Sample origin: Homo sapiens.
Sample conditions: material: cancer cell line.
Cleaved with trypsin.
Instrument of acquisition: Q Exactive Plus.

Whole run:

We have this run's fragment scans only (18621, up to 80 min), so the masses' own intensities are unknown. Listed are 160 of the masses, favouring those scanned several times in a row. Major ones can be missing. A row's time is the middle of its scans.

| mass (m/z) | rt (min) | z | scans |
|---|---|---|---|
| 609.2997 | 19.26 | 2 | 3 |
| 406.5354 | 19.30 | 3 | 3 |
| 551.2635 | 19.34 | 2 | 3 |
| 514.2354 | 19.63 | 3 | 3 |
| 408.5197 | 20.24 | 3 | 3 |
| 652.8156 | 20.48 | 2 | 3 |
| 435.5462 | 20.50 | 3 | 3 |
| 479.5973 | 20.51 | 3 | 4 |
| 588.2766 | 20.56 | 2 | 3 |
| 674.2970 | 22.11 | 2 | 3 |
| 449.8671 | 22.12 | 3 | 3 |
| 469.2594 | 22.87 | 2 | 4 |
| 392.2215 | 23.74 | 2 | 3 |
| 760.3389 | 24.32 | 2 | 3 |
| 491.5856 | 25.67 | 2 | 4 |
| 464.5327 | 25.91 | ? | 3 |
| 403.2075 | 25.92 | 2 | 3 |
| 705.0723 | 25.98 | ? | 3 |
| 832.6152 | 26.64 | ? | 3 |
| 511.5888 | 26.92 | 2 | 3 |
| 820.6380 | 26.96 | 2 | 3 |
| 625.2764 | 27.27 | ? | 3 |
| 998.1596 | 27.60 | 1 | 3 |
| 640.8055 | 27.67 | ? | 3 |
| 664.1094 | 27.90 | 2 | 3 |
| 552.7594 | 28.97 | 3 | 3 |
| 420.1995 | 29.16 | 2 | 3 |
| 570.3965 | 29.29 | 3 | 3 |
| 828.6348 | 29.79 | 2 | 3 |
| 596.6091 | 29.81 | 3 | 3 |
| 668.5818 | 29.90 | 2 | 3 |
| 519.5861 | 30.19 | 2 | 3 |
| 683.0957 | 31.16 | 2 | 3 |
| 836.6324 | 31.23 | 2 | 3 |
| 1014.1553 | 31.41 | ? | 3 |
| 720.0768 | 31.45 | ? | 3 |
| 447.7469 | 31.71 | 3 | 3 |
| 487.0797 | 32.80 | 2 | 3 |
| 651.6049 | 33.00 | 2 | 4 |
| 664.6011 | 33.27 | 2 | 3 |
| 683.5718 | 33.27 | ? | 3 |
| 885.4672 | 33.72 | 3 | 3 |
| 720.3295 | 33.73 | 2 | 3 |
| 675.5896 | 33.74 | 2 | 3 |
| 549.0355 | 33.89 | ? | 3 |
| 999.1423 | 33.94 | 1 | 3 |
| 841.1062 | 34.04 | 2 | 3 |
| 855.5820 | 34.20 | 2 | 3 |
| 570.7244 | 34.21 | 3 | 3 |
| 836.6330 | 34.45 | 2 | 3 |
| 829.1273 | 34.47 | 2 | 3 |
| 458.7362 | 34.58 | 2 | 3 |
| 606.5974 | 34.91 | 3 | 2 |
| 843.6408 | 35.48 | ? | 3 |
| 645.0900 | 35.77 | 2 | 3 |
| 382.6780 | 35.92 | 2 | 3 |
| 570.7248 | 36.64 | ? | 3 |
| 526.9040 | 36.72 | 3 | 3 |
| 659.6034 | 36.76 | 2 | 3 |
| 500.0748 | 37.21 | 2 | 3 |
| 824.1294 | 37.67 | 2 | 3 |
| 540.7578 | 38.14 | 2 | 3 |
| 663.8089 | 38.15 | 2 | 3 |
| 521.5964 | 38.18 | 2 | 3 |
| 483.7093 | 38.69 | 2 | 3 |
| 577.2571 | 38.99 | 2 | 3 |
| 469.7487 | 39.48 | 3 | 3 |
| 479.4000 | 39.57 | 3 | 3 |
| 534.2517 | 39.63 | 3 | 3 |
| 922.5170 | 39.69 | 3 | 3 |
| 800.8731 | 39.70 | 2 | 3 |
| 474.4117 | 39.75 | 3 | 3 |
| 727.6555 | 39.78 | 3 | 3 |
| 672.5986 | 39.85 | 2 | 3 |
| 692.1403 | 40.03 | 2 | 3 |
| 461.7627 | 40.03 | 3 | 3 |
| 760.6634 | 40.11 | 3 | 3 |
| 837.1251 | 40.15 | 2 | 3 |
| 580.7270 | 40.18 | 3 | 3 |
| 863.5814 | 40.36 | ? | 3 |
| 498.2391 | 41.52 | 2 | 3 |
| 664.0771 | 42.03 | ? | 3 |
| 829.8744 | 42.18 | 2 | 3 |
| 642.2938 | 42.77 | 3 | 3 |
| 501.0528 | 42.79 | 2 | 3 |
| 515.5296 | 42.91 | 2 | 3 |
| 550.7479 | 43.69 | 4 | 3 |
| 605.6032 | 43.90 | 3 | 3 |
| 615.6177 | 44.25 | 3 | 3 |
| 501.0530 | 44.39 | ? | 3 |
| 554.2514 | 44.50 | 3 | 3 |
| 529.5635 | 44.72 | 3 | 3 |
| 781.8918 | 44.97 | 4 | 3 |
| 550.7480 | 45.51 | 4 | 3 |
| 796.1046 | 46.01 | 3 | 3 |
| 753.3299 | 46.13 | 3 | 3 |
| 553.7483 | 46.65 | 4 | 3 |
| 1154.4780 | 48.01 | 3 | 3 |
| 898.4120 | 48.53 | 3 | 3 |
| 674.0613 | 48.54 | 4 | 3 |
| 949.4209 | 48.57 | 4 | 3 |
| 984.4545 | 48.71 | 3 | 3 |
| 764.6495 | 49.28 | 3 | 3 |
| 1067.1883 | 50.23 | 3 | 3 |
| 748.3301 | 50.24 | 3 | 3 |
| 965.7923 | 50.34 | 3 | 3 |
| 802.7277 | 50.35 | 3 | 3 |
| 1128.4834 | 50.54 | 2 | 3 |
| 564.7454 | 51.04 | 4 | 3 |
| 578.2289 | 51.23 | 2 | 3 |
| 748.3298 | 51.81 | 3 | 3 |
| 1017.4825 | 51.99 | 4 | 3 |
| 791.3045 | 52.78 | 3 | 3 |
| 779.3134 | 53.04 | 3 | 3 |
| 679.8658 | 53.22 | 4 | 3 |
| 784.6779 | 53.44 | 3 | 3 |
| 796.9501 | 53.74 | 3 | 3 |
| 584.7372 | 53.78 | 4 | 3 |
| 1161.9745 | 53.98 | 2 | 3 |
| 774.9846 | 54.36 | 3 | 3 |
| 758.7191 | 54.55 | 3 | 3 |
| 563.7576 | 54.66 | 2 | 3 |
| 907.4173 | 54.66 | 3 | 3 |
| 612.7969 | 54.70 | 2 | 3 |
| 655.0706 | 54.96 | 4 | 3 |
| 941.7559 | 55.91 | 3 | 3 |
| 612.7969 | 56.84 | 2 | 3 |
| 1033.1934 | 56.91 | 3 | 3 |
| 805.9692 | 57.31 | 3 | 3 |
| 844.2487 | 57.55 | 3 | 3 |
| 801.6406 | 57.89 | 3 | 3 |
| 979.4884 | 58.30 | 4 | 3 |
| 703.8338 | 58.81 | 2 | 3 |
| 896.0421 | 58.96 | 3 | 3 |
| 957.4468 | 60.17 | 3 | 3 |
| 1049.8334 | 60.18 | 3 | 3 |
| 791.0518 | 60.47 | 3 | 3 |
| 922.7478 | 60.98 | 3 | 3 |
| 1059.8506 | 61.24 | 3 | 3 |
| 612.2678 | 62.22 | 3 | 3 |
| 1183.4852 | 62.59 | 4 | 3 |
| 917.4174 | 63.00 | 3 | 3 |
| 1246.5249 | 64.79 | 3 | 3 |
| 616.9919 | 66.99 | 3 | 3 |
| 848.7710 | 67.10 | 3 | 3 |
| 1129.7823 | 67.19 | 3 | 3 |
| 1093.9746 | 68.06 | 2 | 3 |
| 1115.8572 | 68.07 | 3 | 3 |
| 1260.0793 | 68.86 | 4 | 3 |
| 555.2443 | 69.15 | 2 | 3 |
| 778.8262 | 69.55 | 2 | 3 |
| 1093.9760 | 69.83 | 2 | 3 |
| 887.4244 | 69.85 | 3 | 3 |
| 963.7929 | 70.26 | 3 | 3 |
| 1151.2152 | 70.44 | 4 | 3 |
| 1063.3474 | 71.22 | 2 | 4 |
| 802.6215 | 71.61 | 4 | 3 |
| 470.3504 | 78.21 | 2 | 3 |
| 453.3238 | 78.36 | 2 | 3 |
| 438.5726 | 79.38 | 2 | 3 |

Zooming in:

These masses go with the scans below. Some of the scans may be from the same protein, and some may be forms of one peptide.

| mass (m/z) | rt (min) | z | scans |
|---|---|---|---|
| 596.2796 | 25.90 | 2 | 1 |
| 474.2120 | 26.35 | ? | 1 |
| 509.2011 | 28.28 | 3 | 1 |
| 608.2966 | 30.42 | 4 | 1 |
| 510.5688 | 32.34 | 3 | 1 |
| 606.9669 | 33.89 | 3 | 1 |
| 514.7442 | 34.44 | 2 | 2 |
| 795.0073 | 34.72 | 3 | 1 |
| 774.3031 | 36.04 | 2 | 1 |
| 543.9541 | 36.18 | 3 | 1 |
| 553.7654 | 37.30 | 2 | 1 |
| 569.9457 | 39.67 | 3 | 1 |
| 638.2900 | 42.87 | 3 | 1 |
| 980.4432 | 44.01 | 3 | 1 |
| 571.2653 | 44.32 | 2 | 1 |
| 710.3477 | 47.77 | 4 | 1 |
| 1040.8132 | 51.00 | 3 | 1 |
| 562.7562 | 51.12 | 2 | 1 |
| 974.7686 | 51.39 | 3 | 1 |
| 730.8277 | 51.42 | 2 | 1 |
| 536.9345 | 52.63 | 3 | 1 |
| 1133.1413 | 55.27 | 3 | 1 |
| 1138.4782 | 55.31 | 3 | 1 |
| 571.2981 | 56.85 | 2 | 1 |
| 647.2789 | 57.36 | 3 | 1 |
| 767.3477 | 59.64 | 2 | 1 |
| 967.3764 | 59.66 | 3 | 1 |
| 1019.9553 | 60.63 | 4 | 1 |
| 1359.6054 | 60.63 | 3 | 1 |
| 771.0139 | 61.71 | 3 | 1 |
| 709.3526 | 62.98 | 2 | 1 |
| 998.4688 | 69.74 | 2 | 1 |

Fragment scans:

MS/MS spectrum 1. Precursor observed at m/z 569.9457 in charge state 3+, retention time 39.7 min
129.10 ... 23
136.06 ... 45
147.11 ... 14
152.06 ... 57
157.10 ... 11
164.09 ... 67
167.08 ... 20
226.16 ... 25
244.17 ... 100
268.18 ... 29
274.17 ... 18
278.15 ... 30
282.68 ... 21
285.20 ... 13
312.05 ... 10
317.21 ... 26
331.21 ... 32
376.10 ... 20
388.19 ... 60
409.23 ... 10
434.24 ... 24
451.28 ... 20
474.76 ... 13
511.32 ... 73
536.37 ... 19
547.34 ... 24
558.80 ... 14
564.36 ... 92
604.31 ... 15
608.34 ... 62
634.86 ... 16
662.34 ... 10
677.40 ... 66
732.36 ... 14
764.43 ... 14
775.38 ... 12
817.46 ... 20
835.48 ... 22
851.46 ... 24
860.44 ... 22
Assignments: y1 at 147.11; y2 at 244.17; y5 at 511.32; y7 at 775.38; y7^2 at 388.19; b2 at 285.20; b5 at 662.34; y1-18 at 129.10; y2-18 at 226.16; y7-98 at 677.40; y8-98 at 764.43; y9-98 at 851.46; y10-98^2 at 474.76; b2-17 at 268.18; b4-98 at 451.28; b5-98 at 564.36; b5-98^2 at 282.68; b6-98^2 at 331.21; b8-98 at 835.48
Likeliest peptide: KRPS[Phospho]LPSSPS[Phospho]PGLPK
Reliability: very high
From: Transforming growth factor beta-1-induced transcript 1 protein (TGFB1I1, O43294)

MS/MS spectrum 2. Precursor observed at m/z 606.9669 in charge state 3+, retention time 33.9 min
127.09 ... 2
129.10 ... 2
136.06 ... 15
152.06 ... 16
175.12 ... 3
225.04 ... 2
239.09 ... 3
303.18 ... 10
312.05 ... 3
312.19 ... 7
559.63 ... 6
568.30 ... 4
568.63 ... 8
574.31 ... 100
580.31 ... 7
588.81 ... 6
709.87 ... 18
Assignments: none made
Likeliest peptide: no peptide assigned

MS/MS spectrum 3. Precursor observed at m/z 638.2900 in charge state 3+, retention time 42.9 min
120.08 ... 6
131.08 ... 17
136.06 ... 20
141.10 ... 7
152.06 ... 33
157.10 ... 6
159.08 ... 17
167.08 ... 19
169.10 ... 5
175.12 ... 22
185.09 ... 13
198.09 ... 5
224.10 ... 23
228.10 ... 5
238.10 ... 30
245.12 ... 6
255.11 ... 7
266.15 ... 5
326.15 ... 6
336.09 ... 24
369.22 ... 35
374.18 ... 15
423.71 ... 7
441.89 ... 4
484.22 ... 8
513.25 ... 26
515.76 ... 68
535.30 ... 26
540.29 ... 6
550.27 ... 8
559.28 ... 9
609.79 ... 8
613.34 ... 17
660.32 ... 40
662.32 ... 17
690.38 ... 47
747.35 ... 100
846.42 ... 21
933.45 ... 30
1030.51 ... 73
Assignments: y1 at 175.12; y4 at 513.25; y5 at 660.32; y6 at 747.35; y6^2 at 374.18; y7 at 846.42; y7^2 at 423.71; y8 at 933.45; y9 at 1030.51; y9^2 at 515.76; y10^2 at 559.28; y11^2 at 609.79; b2 at 159.08; y10-18^2 at 550.27; b3-98 at 228.10; b6-98 at 484.22; a2 at 131.08; internal SP-28 at 157.10; internal SP-18 at 167.08; internal SP at 185.09; imm(F) at 120.08
Likeliest peptide: SAS[Phospho]QGALTSPSVSFSNHR
Reliability: moderate
Alternatives: SASQGALTS[Phospho]PSVSFSNHR (very low); S[Phospho]ASQGALTSPSVSFSNHR (very low)
The doubt is over which residue is modified.
From: Rho GTPase-activating protein 21 (ARHGAP21, Q5T5U3)

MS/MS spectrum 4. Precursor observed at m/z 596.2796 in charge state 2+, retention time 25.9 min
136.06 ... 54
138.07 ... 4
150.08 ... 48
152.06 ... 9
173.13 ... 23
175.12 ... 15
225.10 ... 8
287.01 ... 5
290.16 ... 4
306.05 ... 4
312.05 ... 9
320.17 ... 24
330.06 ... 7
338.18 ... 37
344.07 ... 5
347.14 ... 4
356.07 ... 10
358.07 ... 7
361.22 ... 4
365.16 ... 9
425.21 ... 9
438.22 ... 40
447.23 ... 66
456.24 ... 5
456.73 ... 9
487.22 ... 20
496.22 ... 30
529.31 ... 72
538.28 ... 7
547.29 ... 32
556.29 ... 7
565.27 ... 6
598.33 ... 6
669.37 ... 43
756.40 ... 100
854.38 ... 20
Assignments: y1 at 175.12; y3 at 361.22; y5 at 529.31; y8 at 854.38; y9^2 at 496.22; b3 at 338.18; b4 at 425.21; y6-98 at 598.33; y7-98 at 669.37; y8-98 at 756.40; y9-98^2 at 447.23; y9-18^2 at 487.22; b3-18 at 320.17; b6-98 at 565.27; a2 at 173.13; precursor-98^2 at 547.29; internal HS at 225.10
Likeliest peptide: SLHSAS[Phospho]PASVR
Reliability: very high
From: NHS-like protein 3 (NHSL3, Q9P206)

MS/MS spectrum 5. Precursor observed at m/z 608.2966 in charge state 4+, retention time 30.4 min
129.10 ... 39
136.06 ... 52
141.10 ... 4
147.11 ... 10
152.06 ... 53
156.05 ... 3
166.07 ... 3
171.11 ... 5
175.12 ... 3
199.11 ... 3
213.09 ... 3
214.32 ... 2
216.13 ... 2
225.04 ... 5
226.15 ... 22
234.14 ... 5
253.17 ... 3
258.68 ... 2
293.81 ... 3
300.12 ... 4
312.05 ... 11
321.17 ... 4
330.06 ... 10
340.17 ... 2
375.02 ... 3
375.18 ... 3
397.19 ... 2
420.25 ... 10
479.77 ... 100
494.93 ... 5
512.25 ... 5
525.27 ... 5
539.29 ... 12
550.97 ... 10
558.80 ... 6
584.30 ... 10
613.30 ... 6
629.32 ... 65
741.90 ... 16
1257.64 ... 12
Assignments: y1 at 147.11; y2 at 234.14; y3 at 321.17; y4 at 420.25; y9^2 at 479.77; y12 at 1257.64; y12^2 at 629.32; y14^2 at 741.90; y14^3 at 494.93; y16^3 at 550.97; b2 at 199.11; b6 at 613.30; y1-18 at 129.10; y2-18 at 216.13; a2 at 171.11; internal PD at 213.09; internal PK at 226.15; internal PSD at 300.12; internal PDGNK at 512.25; internal PKPSD at 525.27
Likeliest peptide: TPDGNKS[Phospho]PAPKPSDLRPGDVSSK
Reliability: high
From: Isoform 4 of Caldesmon (CALD1, Q05682-4) (or a close relative)

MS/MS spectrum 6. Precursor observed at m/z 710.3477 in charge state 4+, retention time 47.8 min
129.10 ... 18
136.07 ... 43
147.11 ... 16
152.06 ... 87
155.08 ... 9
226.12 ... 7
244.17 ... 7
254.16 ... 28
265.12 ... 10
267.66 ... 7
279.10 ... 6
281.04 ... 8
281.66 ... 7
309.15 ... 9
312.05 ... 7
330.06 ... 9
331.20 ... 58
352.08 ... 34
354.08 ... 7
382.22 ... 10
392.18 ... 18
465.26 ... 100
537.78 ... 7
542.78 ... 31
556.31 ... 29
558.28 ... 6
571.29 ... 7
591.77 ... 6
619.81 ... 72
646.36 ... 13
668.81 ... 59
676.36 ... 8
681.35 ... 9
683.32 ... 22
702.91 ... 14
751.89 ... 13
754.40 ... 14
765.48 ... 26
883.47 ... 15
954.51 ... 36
Assignments: y1 at 147.11; y3 at 331.20; y5 at 556.31; y11^2 at 591.77; y13^2 at 668.81; b2 at 254.16; b3 at 382.22; b12^2 at 751.89; y1-18 at 129.10; y11-98^2 at 542.78; y12-98^2 at 571.29; y13-98^2 at 619.81; y14-98^2 at 676.36; b4-98 at 465.26; b5-98^2 at 281.66; b11-98^2 at 646.36; b12-98^2 at 702.91; internal PG at 155.08; internal PQ at 226.12; internal DY at 279.10; internal PGPG at 309.15; internal IDY at 392.18
Likeliest peptide: RPQT[Phospho]PPKIDYLLPGPGPAHS[Phospho]PQPSK
Reliability: very high
From: Disks large homolog 5 (DLG5, Q8TDM6)

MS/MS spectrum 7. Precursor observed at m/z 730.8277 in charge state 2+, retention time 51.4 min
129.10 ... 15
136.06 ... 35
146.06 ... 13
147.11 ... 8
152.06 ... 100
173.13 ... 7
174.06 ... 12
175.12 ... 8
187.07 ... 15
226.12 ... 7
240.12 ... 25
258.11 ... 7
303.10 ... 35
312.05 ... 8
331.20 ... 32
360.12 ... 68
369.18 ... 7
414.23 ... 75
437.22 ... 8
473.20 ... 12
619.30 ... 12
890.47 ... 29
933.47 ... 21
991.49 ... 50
Assignments: y1 at 147.11; y3 at 331.20; b1 at 174.06; b2 at 303.10; b3 at 360.12; b4 at 473.20; y1-18 at 129.10; y4-98 at 414.23; y8-98 at 890.47; a1 at 146.06; internal EG at 187.07
Likeliest peptide: [Acetyl]-MEGISNFKT[Phospho]PSK
Reliability: high
From: Lymphokine-activated killer T-cell-originated protein kinase (PBK, Q96KB5)

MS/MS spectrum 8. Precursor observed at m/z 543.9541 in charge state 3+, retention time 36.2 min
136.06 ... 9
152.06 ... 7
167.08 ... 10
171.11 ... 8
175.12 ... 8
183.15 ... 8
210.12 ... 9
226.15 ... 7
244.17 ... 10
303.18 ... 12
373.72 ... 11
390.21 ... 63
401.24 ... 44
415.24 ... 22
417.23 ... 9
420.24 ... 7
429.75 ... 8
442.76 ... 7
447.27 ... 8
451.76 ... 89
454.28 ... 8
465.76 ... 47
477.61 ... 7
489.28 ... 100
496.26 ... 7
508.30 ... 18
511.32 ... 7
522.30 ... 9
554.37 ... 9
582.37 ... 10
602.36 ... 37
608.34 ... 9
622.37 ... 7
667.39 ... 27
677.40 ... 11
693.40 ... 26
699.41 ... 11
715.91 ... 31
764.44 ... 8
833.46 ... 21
Assignments: y1 at 175.12; y3 at 303.18; y4 at 390.21; y5 at 489.28; y6 at 602.36; y7 at 699.41; b4 at 454.28; b6 at 622.37; b7 at 693.40; b8 at 764.44; y9-98^2 at 420.24; y14-98^2 at 667.39; y15-98^2 at 715.91; b8-18^2 at 373.72; b9-98 at 833.46; b9-98^2 at 417.23; b10-98^2 at 465.76; b11-98^2 at 522.30; a2 at 171.11
Likeliest peptide: TPVRPAAAS[Phospho]PIVSGAR
Reliability: very high
From: Lysine-specific demethylase 2A (KDM2A, Q9Y2K7)

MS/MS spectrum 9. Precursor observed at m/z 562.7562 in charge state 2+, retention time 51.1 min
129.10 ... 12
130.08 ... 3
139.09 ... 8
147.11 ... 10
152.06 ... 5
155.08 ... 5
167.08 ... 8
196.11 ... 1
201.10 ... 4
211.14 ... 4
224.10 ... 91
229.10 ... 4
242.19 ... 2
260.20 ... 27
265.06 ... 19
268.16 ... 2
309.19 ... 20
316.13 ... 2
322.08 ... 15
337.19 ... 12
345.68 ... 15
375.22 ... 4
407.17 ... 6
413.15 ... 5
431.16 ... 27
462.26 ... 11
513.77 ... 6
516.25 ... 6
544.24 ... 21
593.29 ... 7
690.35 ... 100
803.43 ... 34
Assignments: y1 at 147.11; y2 at 260.20; y3 at 375.22; y4 at 462.26; y5 at 593.29; y6 at 690.35; y6^2 at 345.68; y7 at 803.43; b2 at 265.06; b3 at 322.08; y1-18 at 129.10; y1-17 at 130.08; y2-18 at 242.19; b2-98 at 167.08; b3-98 at 224.10; b4-98 at 337.19; precursor-98^2 at 513.77; internal PG at 155.08; internal PM-28 at 201.10; internal LP at 211.14; internal PM at 229.10; internal PGL at 268.16; internal PMS at 316.13; internal PMSD at 431.16; internal PMSDL at 544.24
Likeliest peptide: S[Phospho]PGLPMSDLK
Reliability: very high
From: Myosin phosphatase Rho-interacting protein (MPRIP, Q6WCQ1)

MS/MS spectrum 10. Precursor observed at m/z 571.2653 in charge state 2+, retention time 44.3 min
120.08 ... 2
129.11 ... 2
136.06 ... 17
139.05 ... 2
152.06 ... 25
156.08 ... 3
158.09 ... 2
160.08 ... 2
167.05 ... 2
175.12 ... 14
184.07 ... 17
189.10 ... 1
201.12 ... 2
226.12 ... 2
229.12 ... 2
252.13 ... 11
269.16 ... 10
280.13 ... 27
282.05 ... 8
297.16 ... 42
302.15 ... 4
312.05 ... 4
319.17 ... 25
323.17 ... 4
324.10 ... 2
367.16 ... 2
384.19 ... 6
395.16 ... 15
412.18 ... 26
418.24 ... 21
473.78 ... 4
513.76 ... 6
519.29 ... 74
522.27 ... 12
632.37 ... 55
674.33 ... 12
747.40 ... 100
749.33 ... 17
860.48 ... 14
Assignments: y1 at 175.12; y3 at 319.17; y4 at 418.24; y5 at 519.29; y6 at 632.37; y7 at 747.40; y8 at 860.48; b2 at 282.05; y1-17 at 158.09; y3-17 at 302.15; b2-98 at 184.07; b3-98 at 297.16; b4-98 at 412.18; precursor-98^2 at 522.27; internal TV at 201.12; internal LD at 229.12
Likeliest peptide: S[Phospho]NLDITVGSR
Reliability: very high
From: Phosphatidylinositol 4-kinase alpha (PI4KA, P42356)

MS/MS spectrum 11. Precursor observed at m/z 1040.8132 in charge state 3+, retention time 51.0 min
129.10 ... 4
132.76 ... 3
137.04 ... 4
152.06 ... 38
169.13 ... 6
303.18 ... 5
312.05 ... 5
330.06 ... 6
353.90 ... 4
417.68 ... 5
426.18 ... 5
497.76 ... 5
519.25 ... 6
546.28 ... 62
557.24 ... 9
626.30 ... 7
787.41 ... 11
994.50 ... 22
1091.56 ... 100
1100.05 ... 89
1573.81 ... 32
Assignments: y3 at 303.18; y5 at 519.25; y9 at 994.50; y9^2 at 497.76; y10 at 1091.56; y10^2 at 546.28; y15 at 1573.81; y15^2 at 787.41; y21^2 at 1100.05; internal PPAC[Carbamidomethyl] at 426.18; internal PALC[Carbamidomethyl]D at 557.24; internal PPAC[Carbamidomethyl]SL at 626.30
Likeliest peptide: S[Phospho]PTPALC[Carbamidomethyl]DPPAC[Carbamidomethyl]SLPVASQPPQHLSEAGR
Reliability: low
Alternatives: SPT[Phospho]PALC[Carbamidomethyl]DPPAC[Carbamidomethyl]SLPVASQPPQHLSEAGR (very low)
The doubt is over which residue is modified.
From: Arginine-glutamic acid dipeptide repeats protein (RERE, Q9P2R6), if the peptide is right

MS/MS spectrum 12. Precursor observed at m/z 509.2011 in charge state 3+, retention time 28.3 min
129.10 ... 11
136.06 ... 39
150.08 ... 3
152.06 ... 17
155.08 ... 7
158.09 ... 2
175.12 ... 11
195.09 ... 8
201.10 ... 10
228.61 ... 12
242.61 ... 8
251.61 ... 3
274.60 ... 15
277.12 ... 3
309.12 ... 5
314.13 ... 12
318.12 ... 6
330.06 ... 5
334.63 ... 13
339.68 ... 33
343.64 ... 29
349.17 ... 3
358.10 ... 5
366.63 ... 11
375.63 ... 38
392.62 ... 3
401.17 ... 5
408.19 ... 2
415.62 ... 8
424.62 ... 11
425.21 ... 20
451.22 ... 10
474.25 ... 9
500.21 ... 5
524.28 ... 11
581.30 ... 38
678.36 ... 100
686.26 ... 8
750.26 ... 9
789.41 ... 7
Assignments: y1 at 175.12; y3 at 425.21; y4 at 524.28; y5 at 581.30; y6 at 678.36; y6^2 at 339.68; b2 at 195.09; b7^2 at 424.62; y1-17 at 158.09; y3-17 at 408.19; b3-18 at 314.13; b4-98 at 401.17; b5-98^2 at 274.60; b6-98^2 at 318.12; b6-18^2 at 358.10; b7-98 at 750.26; b7-98^2 at 375.63; b7-18^2 at 415.62; internal PG at 155.08
Likeliest peptide: HGHS[Phospho]M[Oxidation]SDPGVSYR
Reliability: high
Alternatives: HGHSM[Oxidation]S[Phospho]DPGVSYR (very low)
The doubt is over which residue is modified.
From: Pyruvate dehydrogenase E1 component subunit alpha, somatic form, mitochondrial (PDHA1, P08559) (or a close relative)

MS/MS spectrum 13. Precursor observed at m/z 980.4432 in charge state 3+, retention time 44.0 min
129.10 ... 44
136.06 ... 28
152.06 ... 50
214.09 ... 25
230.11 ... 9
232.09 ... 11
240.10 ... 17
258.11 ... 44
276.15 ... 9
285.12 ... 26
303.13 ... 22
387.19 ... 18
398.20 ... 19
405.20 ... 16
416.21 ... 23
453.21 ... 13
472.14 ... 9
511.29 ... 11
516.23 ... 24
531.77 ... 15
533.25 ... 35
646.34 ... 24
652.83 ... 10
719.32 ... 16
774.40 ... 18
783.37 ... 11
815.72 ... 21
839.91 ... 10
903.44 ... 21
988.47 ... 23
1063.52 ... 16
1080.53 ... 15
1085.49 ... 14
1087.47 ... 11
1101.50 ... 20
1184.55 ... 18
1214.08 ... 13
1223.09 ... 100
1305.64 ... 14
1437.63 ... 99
Assignments: y2 at 276.15; y3 at 405.20; y4 at 533.25; y5 at 646.34; y6 at 774.40; y7 at 903.44; y1-18 at 129.10; y3-18 at 387.19; y4-17 at 516.23; y9-98 at 1101.50; b2-18 at 240.10; b4-18 at 453.21; b9-17 at 1063.52; b9-18^2 at 531.77; b11-17 at 1305.64; b11-18^2 at 652.83; a2 at 230.11
Likeliest peptide: QEVNPVRQEIESETTS[Phospho]EEQIQEEK
Reliability: moderate
Alternatives: QEVNPVRQEIES[Phospho]ETTSEEQIQEEK (very low); QEVNPVRQEIESET[Phospho]TSEEQIQEEK (very low); QEVNPVRQEIESETT[Phospho]SEEQIQEEK (very low)
The doubt is over which residue is modified.
From: Versican core protein (VCAN, P13611)

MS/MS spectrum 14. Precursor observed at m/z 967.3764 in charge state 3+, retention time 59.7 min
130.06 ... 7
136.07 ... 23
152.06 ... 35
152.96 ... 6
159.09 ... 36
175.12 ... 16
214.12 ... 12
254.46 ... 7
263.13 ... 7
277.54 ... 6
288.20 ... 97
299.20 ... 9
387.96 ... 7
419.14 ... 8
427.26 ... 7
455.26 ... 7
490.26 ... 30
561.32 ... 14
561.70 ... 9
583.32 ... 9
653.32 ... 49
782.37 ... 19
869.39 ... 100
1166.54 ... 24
Assignments: y1 at 175.12; y2 at 288.20; y4 at 490.26; y5 at 653.32; y6 at 782.37; y7 at 869.39; b3 at 214.12; b6 at 455.26; b7 at 583.32; a6 at 427.26; imm(W) at 159.09
Likeliest peptide: VGGLGAQGPS[Phospho]GSS[Phospho]EWEDEQSEYSDIR
Reliability: very low
Alternatives: VGGLGAQGPS[Phospho]GS[Phospho]SEWEDEQSEYSDIR (very low); VGGLGAQGPSGS[Phospho]S[Phospho]EWEDEQSEYSDIR (very low); VGGLGAQGPS[Phospho]GSSEWEDEQS[Phospho]EYSDIR (very low)
The doubt is over which residue is modified.
From: Stanniocalcin-2 (STC2, O76061), if the peptide is right

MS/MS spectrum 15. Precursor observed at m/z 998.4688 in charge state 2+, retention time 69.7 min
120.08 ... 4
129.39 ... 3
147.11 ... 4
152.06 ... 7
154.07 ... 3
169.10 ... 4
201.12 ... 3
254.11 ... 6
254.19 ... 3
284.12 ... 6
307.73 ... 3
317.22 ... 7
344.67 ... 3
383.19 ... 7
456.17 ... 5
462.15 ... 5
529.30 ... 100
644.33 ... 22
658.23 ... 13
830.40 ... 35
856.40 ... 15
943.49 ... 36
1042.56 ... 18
Assignments: y1 at 147.11; y3 at 317.22; y5 at 529.30; y6 at 644.33; y7 at 830.40; y8 at 943.49; y9 at 1042.56; b2 at 201.12; b9-98 at 856.40; internal PDA at 284.12; internal PDAV at 383.19
Likeliest peptide: ISVGSDS[Phospho]DLVIWDPDAVK
Reliability: low
Alternatives: ISVGS[Phospho]DSDLVIWDPDAVK (low)
The doubt is over which residue is modified.
From: Isoform LCRMP-4 of Dihydropyrimidinase-related protein 3 (DPYSL3, Q14195-2) (or a close relative)

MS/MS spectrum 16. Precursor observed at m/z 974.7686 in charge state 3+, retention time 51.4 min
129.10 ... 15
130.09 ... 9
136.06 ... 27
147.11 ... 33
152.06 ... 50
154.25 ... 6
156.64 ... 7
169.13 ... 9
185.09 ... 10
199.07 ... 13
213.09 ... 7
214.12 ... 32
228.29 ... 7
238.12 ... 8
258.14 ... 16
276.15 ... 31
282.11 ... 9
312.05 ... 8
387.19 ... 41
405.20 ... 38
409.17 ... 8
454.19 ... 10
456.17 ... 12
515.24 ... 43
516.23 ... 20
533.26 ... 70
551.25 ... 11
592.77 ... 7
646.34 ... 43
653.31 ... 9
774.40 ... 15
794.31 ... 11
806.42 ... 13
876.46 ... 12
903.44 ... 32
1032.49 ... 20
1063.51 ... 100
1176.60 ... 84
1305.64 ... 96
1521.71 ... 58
Assignments: y1 at 147.11; y2 at 276.15; y3 at 405.20; y4 at 533.26; y5 at 646.34; y6 at 774.40; y7 at 903.44; y8 at 1032.49; b4 at 454.19; b5 at 551.25; b7 at 806.42; b9 at 1063.51; b10 at 1176.60; b11 at 1305.64; b13 at 1521.71; y1-18 at 129.10; y1-17 at 130.09; y2-18 at 258.14; y3-18 at 387.19; y4-18 at 515.24; y4-17 at 516.23; a2 at 213.09; internal VN at 214.12
Likeliest peptide: [Gln->pyro-Glu]-QEVNPVRQEIESETTS[Phospho]EEQIQEEK
Reliability: low
Alternatives: [Gln->pyro-Glu]-QEVNPVRQEIESETT[Phospho]SEEQIQEEK (low); [Gln->pyro-Glu]-QEVNPVRQEIESET[Phospho]TSEEQIQEEK (very low)
The doubt is over which residue is modified.
From: Versican core protein (VCAN, P13611)

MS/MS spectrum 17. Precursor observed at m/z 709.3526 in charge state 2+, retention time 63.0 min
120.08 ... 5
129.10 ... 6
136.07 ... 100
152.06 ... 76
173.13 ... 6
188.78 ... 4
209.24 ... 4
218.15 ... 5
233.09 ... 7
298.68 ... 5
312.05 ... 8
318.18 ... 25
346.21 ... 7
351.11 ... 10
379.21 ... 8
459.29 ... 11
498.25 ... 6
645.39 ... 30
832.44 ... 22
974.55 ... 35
Assignments: y2 at 218.15; y3 at 346.21; y4 at 459.29; y6 at 645.39; y9 at 974.55; y1-18 at 129.10; b2-98 at 233.09; imm(Y) at 136.07
Likeliest peptide: YS[Phospho]LSELSVLQAK
Reliability: high
From: SH3 domain-binding protein 4 (SH3BP4, Q9P0V3)

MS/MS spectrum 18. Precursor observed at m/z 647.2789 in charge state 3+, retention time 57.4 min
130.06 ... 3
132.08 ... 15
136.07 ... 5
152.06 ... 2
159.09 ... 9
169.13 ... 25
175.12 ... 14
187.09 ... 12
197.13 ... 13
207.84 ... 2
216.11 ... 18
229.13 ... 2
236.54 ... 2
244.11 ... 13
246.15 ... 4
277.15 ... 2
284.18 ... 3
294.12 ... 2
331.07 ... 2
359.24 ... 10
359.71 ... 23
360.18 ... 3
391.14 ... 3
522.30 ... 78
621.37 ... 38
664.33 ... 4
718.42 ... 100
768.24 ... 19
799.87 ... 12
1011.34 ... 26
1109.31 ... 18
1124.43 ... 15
Assignments: y1 at 175.12; y2 at 246.15; y3 at 359.24; y4 at 522.30; y5 at 621.37; y6 at 718.42; y6^2 at 359.71; y11^2 at 664.33; b2 at 244.11; b9 at 1109.31; y2-17 at 229.13; y14-98^2 at 799.87; b9-98 at 1011.34; b10-98 at 1124.43; a2 at 216.11; internal PV-28 at 169.13; internal PV at 197.13; internal YL at 277.15; imm(W) at 159.09
Likeliest peptide: GWDS[Phospho]SHEDDLPVYLAR
Reliability: low
Alternatives: GWDSS[Phospho]HEDDLPVYLAR (low)
The doubt is over which residue is modified.
From: Isoform LCRMP-4 of Dihydropyrimidinase-related protein 3 (DPYSL3, Q14195-2)

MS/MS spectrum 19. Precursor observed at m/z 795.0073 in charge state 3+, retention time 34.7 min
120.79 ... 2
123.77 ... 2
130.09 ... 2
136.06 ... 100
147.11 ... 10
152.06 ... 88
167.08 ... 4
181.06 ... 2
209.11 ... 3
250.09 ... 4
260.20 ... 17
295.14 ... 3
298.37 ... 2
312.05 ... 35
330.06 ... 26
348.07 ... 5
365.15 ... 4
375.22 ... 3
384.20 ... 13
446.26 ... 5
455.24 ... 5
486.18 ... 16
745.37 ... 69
Assignments: y1 at 147.11; y2 at 260.20; y3 at 375.22; y4 at 446.26; y7 at 745.37; b3 at 384.20; b4 at 455.24; y1-17 at 130.09; internal PSDAD at 486.18
Likeliest peptide: FVHAADSSQSES[Phospho]PSQPSDADIK
Reliability: low
Alternatives: FVHAADSSQSESPS[Phospho]QPSDADIK (very low); FVHAADSSQS[Phospho]ESPSQPSDADIK (very low); FVHAADS[Phospho]SQSESPSQPSDADIK (very low)
The doubt is over which residue is modified.
From: Nuclear factor 1 A-type (NFIA, Q12857), if the peptide is right

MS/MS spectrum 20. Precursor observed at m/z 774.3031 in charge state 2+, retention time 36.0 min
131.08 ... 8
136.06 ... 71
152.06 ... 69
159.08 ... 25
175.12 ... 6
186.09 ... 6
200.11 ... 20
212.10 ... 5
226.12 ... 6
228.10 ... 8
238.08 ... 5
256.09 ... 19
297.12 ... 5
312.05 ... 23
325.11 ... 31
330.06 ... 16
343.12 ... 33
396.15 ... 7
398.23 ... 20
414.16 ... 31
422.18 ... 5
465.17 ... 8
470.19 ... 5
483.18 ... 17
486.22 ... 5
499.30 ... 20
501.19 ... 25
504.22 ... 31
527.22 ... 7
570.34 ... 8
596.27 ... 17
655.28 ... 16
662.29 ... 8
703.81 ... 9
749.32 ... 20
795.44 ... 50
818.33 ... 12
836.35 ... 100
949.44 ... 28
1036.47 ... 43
Assignments: y4 at 504.22; y6 at 662.29; y7 at 749.32; y8 at 836.35; y9 at 949.44; y10 at 1036.47; b2 at 159.08; y8-18 at 818.33; b3-98 at 228.10; b4-98 at 343.12; b5-98 at 414.16; b6-98 at 501.19; a2 at 131.08; internal GQ at 186.09
Likeliest peptide: SAS[Phospho]DASISSGTHGQY
Reliability: high
Alternatives: S[Phospho]ASDASISSGTHGQY (very low)
The doubt is over which residue is modified.
From: Synaptojanin-2 (SYNJ2, O15056)

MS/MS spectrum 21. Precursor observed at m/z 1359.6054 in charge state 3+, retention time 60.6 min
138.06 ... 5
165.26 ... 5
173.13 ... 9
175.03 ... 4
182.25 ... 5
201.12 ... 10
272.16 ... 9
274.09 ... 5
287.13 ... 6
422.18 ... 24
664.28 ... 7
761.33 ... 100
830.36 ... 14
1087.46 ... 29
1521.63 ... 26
Assignments: y3 at 422.18; y6 at 664.28; y7 at 761.33; b2 at 201.12; b3 at 272.16; y8-98 at 830.36; y11-98 at 1087.46; y15-98 at 1521.63; a2 at 173.13; internal ASQ at 287.13
Likeliest peptide: SLASQPTELNSEVLEQSQQSTSLTFGEGAES[Phospho]PGGQSC[Carbamidomethyl]R
Reliability: low
From: FERM, ARHGEF and pleckstrin domain-containing protein 1 (FARP1, Q9Y4F1), if the peptide is right

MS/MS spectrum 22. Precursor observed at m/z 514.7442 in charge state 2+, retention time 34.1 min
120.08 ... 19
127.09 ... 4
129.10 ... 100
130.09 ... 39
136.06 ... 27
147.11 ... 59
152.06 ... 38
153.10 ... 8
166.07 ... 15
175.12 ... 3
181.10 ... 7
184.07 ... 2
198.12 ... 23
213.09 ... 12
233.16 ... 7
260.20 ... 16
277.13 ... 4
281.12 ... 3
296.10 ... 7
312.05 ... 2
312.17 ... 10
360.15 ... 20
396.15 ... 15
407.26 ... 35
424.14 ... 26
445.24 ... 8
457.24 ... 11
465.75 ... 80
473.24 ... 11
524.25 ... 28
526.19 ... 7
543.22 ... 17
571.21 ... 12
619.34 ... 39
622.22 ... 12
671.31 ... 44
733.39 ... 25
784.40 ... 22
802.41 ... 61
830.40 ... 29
Assignments: y1 at 147.11; y2 at 260.20; y3 at 407.26; y5 at 619.34; y6 at 733.39; b2 at 296.10; b5 at 622.22; y1-18 at 129.10; y1-17 at 130.09; y7-98 at 802.41; b2-98 at 198.12; b3-98 at 312.17; b5-98 at 524.25; b6-98 at 671.31; b7-98 at 784.40; precursor-98^2 at 465.75; internal PD at 213.09; internal PDF at 360.15; internal PDFL at 473.24; imm(F) at 120.08
Likeliest peptide: KS[Phospho]NPDFLK
Reliability: very high
From: Myosin phosphatase Rho-interacting protein (MPRIP, Q6WCQ1)

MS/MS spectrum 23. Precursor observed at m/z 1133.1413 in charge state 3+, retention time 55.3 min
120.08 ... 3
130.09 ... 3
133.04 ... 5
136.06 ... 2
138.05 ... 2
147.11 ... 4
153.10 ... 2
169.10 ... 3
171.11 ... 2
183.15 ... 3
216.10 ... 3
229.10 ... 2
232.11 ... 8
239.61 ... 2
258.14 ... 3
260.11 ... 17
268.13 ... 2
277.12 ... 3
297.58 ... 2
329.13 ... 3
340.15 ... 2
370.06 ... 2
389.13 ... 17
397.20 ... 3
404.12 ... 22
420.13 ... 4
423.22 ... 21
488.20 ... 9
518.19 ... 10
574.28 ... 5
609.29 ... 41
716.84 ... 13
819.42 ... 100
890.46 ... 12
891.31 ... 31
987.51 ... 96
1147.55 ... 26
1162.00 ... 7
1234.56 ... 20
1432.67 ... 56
Assignments: y1 at 147.11; y3 at 423.22; y5 at 609.29; y7 at 819.42; y8 at 890.46; y9 at 987.51; y10 at 1147.55; y10^2 at 574.28; y11 at 1234.56; y13 at 1432.67; y13^2 at 716.84; y20^2 at 1162.00; b2 at 260.11; y1-17 at 130.09; y2-18 at 258.14; a2 at 232.11; internal PA at 169.10; internal IG at 171.11; internal NT at 216.10; internal EF at 277.12; internal C[Carbamidomethyl]PA at 329.13; internal PMC[Carbamidomethyl] at 389.13; internal C[Carbamidomethyl]QD at 404.12; internal C[Carbamidomethyl]VC[Carbamidomethyl] at 420.13; internal PMC[Carbamidomethyl]V at 488.20; internal C[Carbamidomethyl]ELD at 518.19; imm(F) at 120.08; imm(C(cam)) at 133.04
Likeliest peptide: VC[Carbamidomethyl]ELDENNTPMC[Carbamidomethyl]VC[Carbamidomethyl]QDPTSC[Carbamidomethyl]PAPIGEFEK
Reliability: high
From: SPARC (SPARC, P09486)

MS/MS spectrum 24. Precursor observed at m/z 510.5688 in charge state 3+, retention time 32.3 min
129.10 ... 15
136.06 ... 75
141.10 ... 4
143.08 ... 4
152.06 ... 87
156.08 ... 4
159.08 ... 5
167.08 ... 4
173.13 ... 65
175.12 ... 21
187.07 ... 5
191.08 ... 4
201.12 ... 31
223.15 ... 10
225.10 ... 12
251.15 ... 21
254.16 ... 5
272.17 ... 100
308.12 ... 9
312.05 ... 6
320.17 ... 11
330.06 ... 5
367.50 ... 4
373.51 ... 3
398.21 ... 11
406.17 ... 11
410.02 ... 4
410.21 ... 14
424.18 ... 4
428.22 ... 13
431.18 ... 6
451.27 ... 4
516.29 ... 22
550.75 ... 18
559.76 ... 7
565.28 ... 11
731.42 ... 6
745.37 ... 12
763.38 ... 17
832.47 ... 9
Assignments: y1 at 175.12; y2 at 272.17; y7^2 at 431.18; y10^3 at 406.17; b2 at 201.12; b4 at 451.27; y2-18 at 254.16; y4-98 at 428.22; y5-98 at 565.28; y7-98 at 763.38; y10-98^2 at 559.76; a2 at 173.13; internal LH-28 at 223.15; internal HS at 225.10; internal LH at 251.15
Likeliest peptide: SLLHSMPTHSS[Phospho]PR
Reliability: high
Alternatives: SLLHSMPTHS[Phospho]SPR (very low)
The doubt is over which residue is modified.
From: CLIP-associating protein 2 (CLASP2, O75122)

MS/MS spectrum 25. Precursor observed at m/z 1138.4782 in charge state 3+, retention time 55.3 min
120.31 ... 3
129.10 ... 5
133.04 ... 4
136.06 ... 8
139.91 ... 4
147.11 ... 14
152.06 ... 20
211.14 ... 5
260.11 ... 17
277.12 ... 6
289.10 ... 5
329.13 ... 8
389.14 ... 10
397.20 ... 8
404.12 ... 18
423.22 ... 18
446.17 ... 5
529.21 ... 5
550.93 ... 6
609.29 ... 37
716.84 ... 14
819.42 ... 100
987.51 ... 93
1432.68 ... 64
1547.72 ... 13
Relative to scan 23, the neutral mass is about 16.01 Da heavier. Shared peaks include scan 23's b2, y1, y3, y5, y7, y9, y13 and y13^2.
Assignments: y1 at 147.11; y3 at 423.22; y5 at 609.29; y7 at 819.42; y9 at 987.51; y13 at 1432.68; y13^2 at 716.84; y14 at 1547.72; b2 at 260.11; b3 at 389.14; y1-18 at 129.10; internal PI at 211.14; internal EF at 277.12; internal C[Carbamidomethyl]Q at 289.10; internal C[Carbamidomethyl]PA at 329.13; internal C[Carbamidomethyl]QD at 404.12; internal PTSC[Carbamidomethyl] at 446.17; imm(C(cam)) at 133.04
Likeliest peptide: VC[Carbamidomethyl]ELDENNTPM[Oxidation]C[Carbamidomethyl]VC[Carbamidomethyl]QDPTSC[Carbamidomethyl]PAPIGEFEK
Reliability: high
From: SPARC (SPARC, P09486)

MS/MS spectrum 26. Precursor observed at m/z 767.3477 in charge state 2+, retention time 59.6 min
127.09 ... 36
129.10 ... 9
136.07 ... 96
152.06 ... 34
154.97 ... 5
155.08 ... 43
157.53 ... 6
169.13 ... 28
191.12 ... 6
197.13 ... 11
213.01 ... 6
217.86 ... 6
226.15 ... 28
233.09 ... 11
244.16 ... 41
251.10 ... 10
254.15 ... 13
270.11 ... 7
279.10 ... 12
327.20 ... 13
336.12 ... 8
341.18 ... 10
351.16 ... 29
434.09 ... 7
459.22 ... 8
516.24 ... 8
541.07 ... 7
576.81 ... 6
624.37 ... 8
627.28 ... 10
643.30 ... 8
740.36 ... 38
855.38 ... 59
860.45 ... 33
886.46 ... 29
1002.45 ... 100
Assignments: y2 at 244.16; y5 at 627.28; y6 at 740.36; y7 at 855.38; y8 at 1002.45; b2 at 279.10; b3 at 336.12; y1-18 at 129.10; y2-18 at 226.15; y3-98 at 327.20; a2 at 251.10; internal GP-28 at 127.09; internal GP at 155.08; internal PV-28 at 169.13; internal PV at 197.13; internal GPV at 254.15; internal DGP at 270.11; internal PVFD at 459.22; imm(Y) at 136.07
Likeliest peptide: YDGPVFDLTTT[Phospho]PK
Reliability: high
From: Isoform LCRMP-4 of Dihydropyrimidinase-related protein 3 (DPYSL3, Q14195-2) (or a close relative)

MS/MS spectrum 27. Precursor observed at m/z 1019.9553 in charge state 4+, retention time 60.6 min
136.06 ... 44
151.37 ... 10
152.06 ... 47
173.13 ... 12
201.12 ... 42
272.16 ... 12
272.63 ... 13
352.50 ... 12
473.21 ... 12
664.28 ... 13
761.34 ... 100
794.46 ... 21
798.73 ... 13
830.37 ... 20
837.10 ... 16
Assignments: y6 at 664.28; y7 at 761.34; b2 at 201.12; b3 at 272.16; a2 at 173.13
Likeliest peptide: SLASQPTELNSEVLEQSQQSTSLTFGEGAES[Phospho]PGGQSC[Carbamidomethyl]R
Reliability: low
From: FERM, ARHGEF and pleckstrin domain-containing protein 1 (FARP1, Q9Y4F1), if the peptide is right

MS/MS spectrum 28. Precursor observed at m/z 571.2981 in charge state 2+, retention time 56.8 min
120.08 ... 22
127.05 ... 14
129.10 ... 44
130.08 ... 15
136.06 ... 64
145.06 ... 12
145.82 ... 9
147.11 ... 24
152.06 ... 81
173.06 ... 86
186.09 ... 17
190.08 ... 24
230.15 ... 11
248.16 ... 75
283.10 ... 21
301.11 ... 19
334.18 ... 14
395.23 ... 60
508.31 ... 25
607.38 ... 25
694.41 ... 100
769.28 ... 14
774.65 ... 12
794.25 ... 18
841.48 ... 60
Assignments: none made
Likeliest peptide: none found

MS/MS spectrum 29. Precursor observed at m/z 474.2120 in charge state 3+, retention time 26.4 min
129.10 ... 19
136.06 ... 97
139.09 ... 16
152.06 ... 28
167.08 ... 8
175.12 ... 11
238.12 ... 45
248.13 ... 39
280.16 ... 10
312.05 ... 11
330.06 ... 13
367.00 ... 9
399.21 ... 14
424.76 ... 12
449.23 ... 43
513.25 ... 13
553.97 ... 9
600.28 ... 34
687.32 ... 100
Assignments: y1 at 175.12; y3 at 399.21; y4 at 513.25; y5 at 600.28; y6 at 687.32; y8^2 at 449.23; b2-98 at 167.08; b3-98 at 238.12
Likeliest peptide: S[Phospho]PATSPISSNSHR
Reliability: high
Alternatives: SPATS[Phospho]PISSNSHR (very low)
The doubt is over which residue is modified.
From: Dual E2 ubiquitin-conjugating enzyme/E3 ubiquitin-protein ligase BIRC6 (BIRC6, Q9NR09)

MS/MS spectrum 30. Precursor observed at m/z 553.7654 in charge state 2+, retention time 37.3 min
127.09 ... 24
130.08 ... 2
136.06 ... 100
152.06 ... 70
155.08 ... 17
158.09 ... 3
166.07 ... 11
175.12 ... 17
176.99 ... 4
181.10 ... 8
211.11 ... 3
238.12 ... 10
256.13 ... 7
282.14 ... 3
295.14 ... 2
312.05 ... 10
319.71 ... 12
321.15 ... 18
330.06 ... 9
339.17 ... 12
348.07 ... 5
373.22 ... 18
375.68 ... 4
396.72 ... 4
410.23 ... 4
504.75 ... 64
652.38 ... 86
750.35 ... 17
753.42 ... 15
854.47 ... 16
Assignments: y1 at 175.12; y3 at 373.22; y6 at 750.35; y6^2 at 375.68; b2 at 155.08; b3 at 256.13; y1-17 at 158.09; y6-98 at 652.38; y7-98 at 753.42; y8-98 at 854.47; b3-18 at 238.12; b4-18 at 339.17; a2 at 127.09
Likeliest peptide: GPTTPLS[Phospho]PTR
Reliability: very high
From: Lamin-B1 (LMNB1, P20700)

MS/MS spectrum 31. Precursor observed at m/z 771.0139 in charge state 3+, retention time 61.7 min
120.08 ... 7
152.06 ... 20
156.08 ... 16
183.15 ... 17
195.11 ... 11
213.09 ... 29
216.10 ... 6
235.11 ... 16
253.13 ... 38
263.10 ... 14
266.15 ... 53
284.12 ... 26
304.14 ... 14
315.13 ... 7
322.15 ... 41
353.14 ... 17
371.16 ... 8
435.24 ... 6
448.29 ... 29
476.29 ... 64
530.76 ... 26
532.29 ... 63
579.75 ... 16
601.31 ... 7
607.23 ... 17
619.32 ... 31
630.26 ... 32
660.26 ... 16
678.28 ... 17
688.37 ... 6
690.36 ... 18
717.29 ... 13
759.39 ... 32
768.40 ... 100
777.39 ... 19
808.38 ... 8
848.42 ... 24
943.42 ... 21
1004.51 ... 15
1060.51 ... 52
Assignments: y1 at 156.08; y2 at 253.13; y5 at 630.26; y6 at 717.29; y11^2 at 579.75; b2 at 263.10; b5 at 607.23; b6 at 678.28; b9 at 943.42; y3-98 at 322.15; y4-98 at 435.24; y5-98 at 532.29; y6-98 at 619.32; y7-98 at 690.36; y8-98 at 777.39; y9-98 at 848.42; y11-98 at 1060.51; y11-98^2 at 530.76; y16-98^2 at 768.40; y16-18^2 at 808.38; b6-18 at 660.26; a2 at 235.11; internal PP at 195.11; internal PD at 213.09; internal TN at 216.10; internal APP at 266.15; internal PDA at 284.12; internal NEA at 315.13; internal PDAS at 371.16; internal PPAPL at 476.29; imm(F) at 120.08
Likeliest peptide: DFTNEAPPAPLPDASASPLS[Phospho]PH
Reliability: very high
From: Myosin phosphatase Rho-interacting protein (MPRIP, Q6WCQ1)

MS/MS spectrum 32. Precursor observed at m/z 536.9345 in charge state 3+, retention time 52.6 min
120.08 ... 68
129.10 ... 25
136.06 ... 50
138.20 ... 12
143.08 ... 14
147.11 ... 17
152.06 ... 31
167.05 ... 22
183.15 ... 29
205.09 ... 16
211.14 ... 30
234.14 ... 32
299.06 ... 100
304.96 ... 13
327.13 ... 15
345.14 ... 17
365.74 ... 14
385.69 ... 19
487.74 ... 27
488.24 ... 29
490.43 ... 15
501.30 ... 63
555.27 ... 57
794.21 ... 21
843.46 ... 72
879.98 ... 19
Assignments: y1 at 147.11; y2 at 234.14; y5 at 501.30; b2 at 143.08; b4 at 345.14; b6 at 555.27; y1-18 at 129.10; y9-98 at 843.46; b4-18 at 327.13
Likeliest peptide: AASDPLLSSVS[Phospho]PAVSK
Reliability: moderate
Alternatives: AASDPLLSS[Phospho]VSPAVSK (very low); AASDPLLS[Phospho]SVSPAVSK (very low)
The doubt is over which residue is modified.
From: Transcription factor E3 (TFE3, P19532)

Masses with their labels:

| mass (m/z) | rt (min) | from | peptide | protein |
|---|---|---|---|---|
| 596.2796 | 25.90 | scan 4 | SLHSAS[Phospho]PASVR | NHSL3 |
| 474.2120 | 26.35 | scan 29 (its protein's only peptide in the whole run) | S[Phospho]PATSPISSNSHR (site uncertain) | BIRC6 (rests on one peptide) |
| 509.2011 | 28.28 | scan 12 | HGHS[Phospho]M[Oxidation]SDPGVSYR (site uncertain) | PDHA1 (or a close relative) |
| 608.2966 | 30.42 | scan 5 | TPDGNKS[Phospho]PAPKPSDLRPGDVSSK | CALD1 (or a close relative) |
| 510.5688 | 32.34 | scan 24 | SLLHSMPTHSS[Phospho]PR (site uncertain) | CLASP2 |
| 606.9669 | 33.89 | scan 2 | unlabelled | - |
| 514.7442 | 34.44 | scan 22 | KS[Phospho]NPDFLK | MPRIP |
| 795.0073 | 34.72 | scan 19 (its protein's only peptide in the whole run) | FVHAADSSQSES[Phospho]PSQPSDADIK (uncertain) | NFIA, if the peptide is right (rests on one peptide) |
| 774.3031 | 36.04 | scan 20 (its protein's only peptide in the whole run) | SAS[Phospho]DASISSGTHGQY (site uncertain) | SYNJ2 (rests on one peptide) |
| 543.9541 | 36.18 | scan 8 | TPVRPAAAS[Phospho]PIVSGAR | KDM2A |
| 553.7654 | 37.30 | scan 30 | GPTTPLS[Phospho]PTR | LMNB1 |
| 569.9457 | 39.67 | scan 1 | KRPS[Phospho]LPSSPS[Phospho]PGLPK | TGFB1I1 |
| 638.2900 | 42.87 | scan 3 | SAS[Phospho]QGALTSPSVSFSNHR (site uncertain) | ARHGAP21 |
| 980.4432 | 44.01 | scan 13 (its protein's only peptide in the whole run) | QEVNPVRQEIESETTS[Phospho]EEQIQEEK (site uncertain) | VCAN (rests on one peptide) |
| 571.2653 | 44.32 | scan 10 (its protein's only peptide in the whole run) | S[Phospho]NLDITVGSR | PI4KA (rests on one peptide) |
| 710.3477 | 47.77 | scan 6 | RPQT[Phospho]PPKIDYLLPGPGPAHS[Phospho]PQPSK | DLG5 |
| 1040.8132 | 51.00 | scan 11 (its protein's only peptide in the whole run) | S[Phospho]PTPALC[Carbamidomethyl]DPPAC[Carbamidomethyl]SLPVASQPPQHLSEAGR (only a guess) | RERE, if the peptide is right (rests on one peptide) |
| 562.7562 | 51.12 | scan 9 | S[Phospho]PGLPMSDLK | MPRIP |
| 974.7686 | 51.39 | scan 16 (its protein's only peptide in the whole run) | [Gln->pyro-Glu]-QEVNPVRQEIESETTS[Phospho]EEQIQEEK (site uncertain) | VCAN (rests on one peptide) |
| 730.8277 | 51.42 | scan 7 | [Acetyl]-MEGISNFKT[Phospho]PSK | PBK |
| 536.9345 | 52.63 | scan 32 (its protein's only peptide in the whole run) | AASDPLLSSVS[Phospho]PAVSK (site uncertain) | TFE3 (rests on one peptide) |
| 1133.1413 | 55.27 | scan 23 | VC[Carbamidomethyl]ELDENNTPMC[Carbamidomethyl]VC[Carbamidomethyl]QDPTSC[Carbamidomethyl]PAPIGEFEK | SPARC |
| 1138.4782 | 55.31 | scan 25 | VC[Carbamidomethyl]ELDENNTPM[Oxidation]C[Carbamidomethyl]VC[Carbamidomethyl]QDPTSC[Carbamidomethyl]PAPIGEFEK | SPARC |
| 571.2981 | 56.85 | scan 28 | unlabelled | - |
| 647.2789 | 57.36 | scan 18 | GWDS[Phospho]SHEDDLPVYLAR (site uncertain) | DPYSL3 |
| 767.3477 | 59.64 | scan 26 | YDGPVFDLTTT[Phospho]PK | DPYSL3 (or a close relative) |
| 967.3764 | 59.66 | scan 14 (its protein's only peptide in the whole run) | VGGLGAQGPS[Phospho]GSS[Phospho]EWEDEQSEYSDIR (only a guess) | STC2, if the peptide is right (rests on one peptide) |
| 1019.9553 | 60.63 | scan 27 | SLASQPTELNSEVLEQSQQSTSLTFGEGAES[Phospho]PGGQSC[Carbamidomethyl]R (only a guess) | FARP1, if the peptide is right |
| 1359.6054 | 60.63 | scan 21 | SLASQPTELNSEVLEQSQQSTSLTFGEGAES[Phospho]PGGQSC[Carbamidomethyl]R (uncertain) | FARP1, if the peptide is right |
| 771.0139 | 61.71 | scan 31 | DFTNEAPPAPLPDASASPLS[Phospho]PH | MPRIP |
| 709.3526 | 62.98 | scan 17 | YS[Phospho]LSELSVLQAK | SH3BP4 |
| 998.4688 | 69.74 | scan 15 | ISVGSDS[Phospho]DLVIWDPDAVK (site uncertain) | DPYSL3 (or a close relative) |

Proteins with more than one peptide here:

- Scans 9, 22 and 31: 3 peptides of Myosin phosphatase Rho-interacting protein (MPRIP, Q6WCQ1). These scans cover residues 346-367, 619-628 and 992-999 of its 1025 residues.
- Scans 15, 18 and 26: 3 peptides of Isoform LCRMP-4 of Dihydropyrimidinase-related protein 3 (DPYSL3, Q14195-2). These scans cover residues 7-22, 515-532 and 613-625 of its 684 residues. 2 of the peptides could also come from a close relative.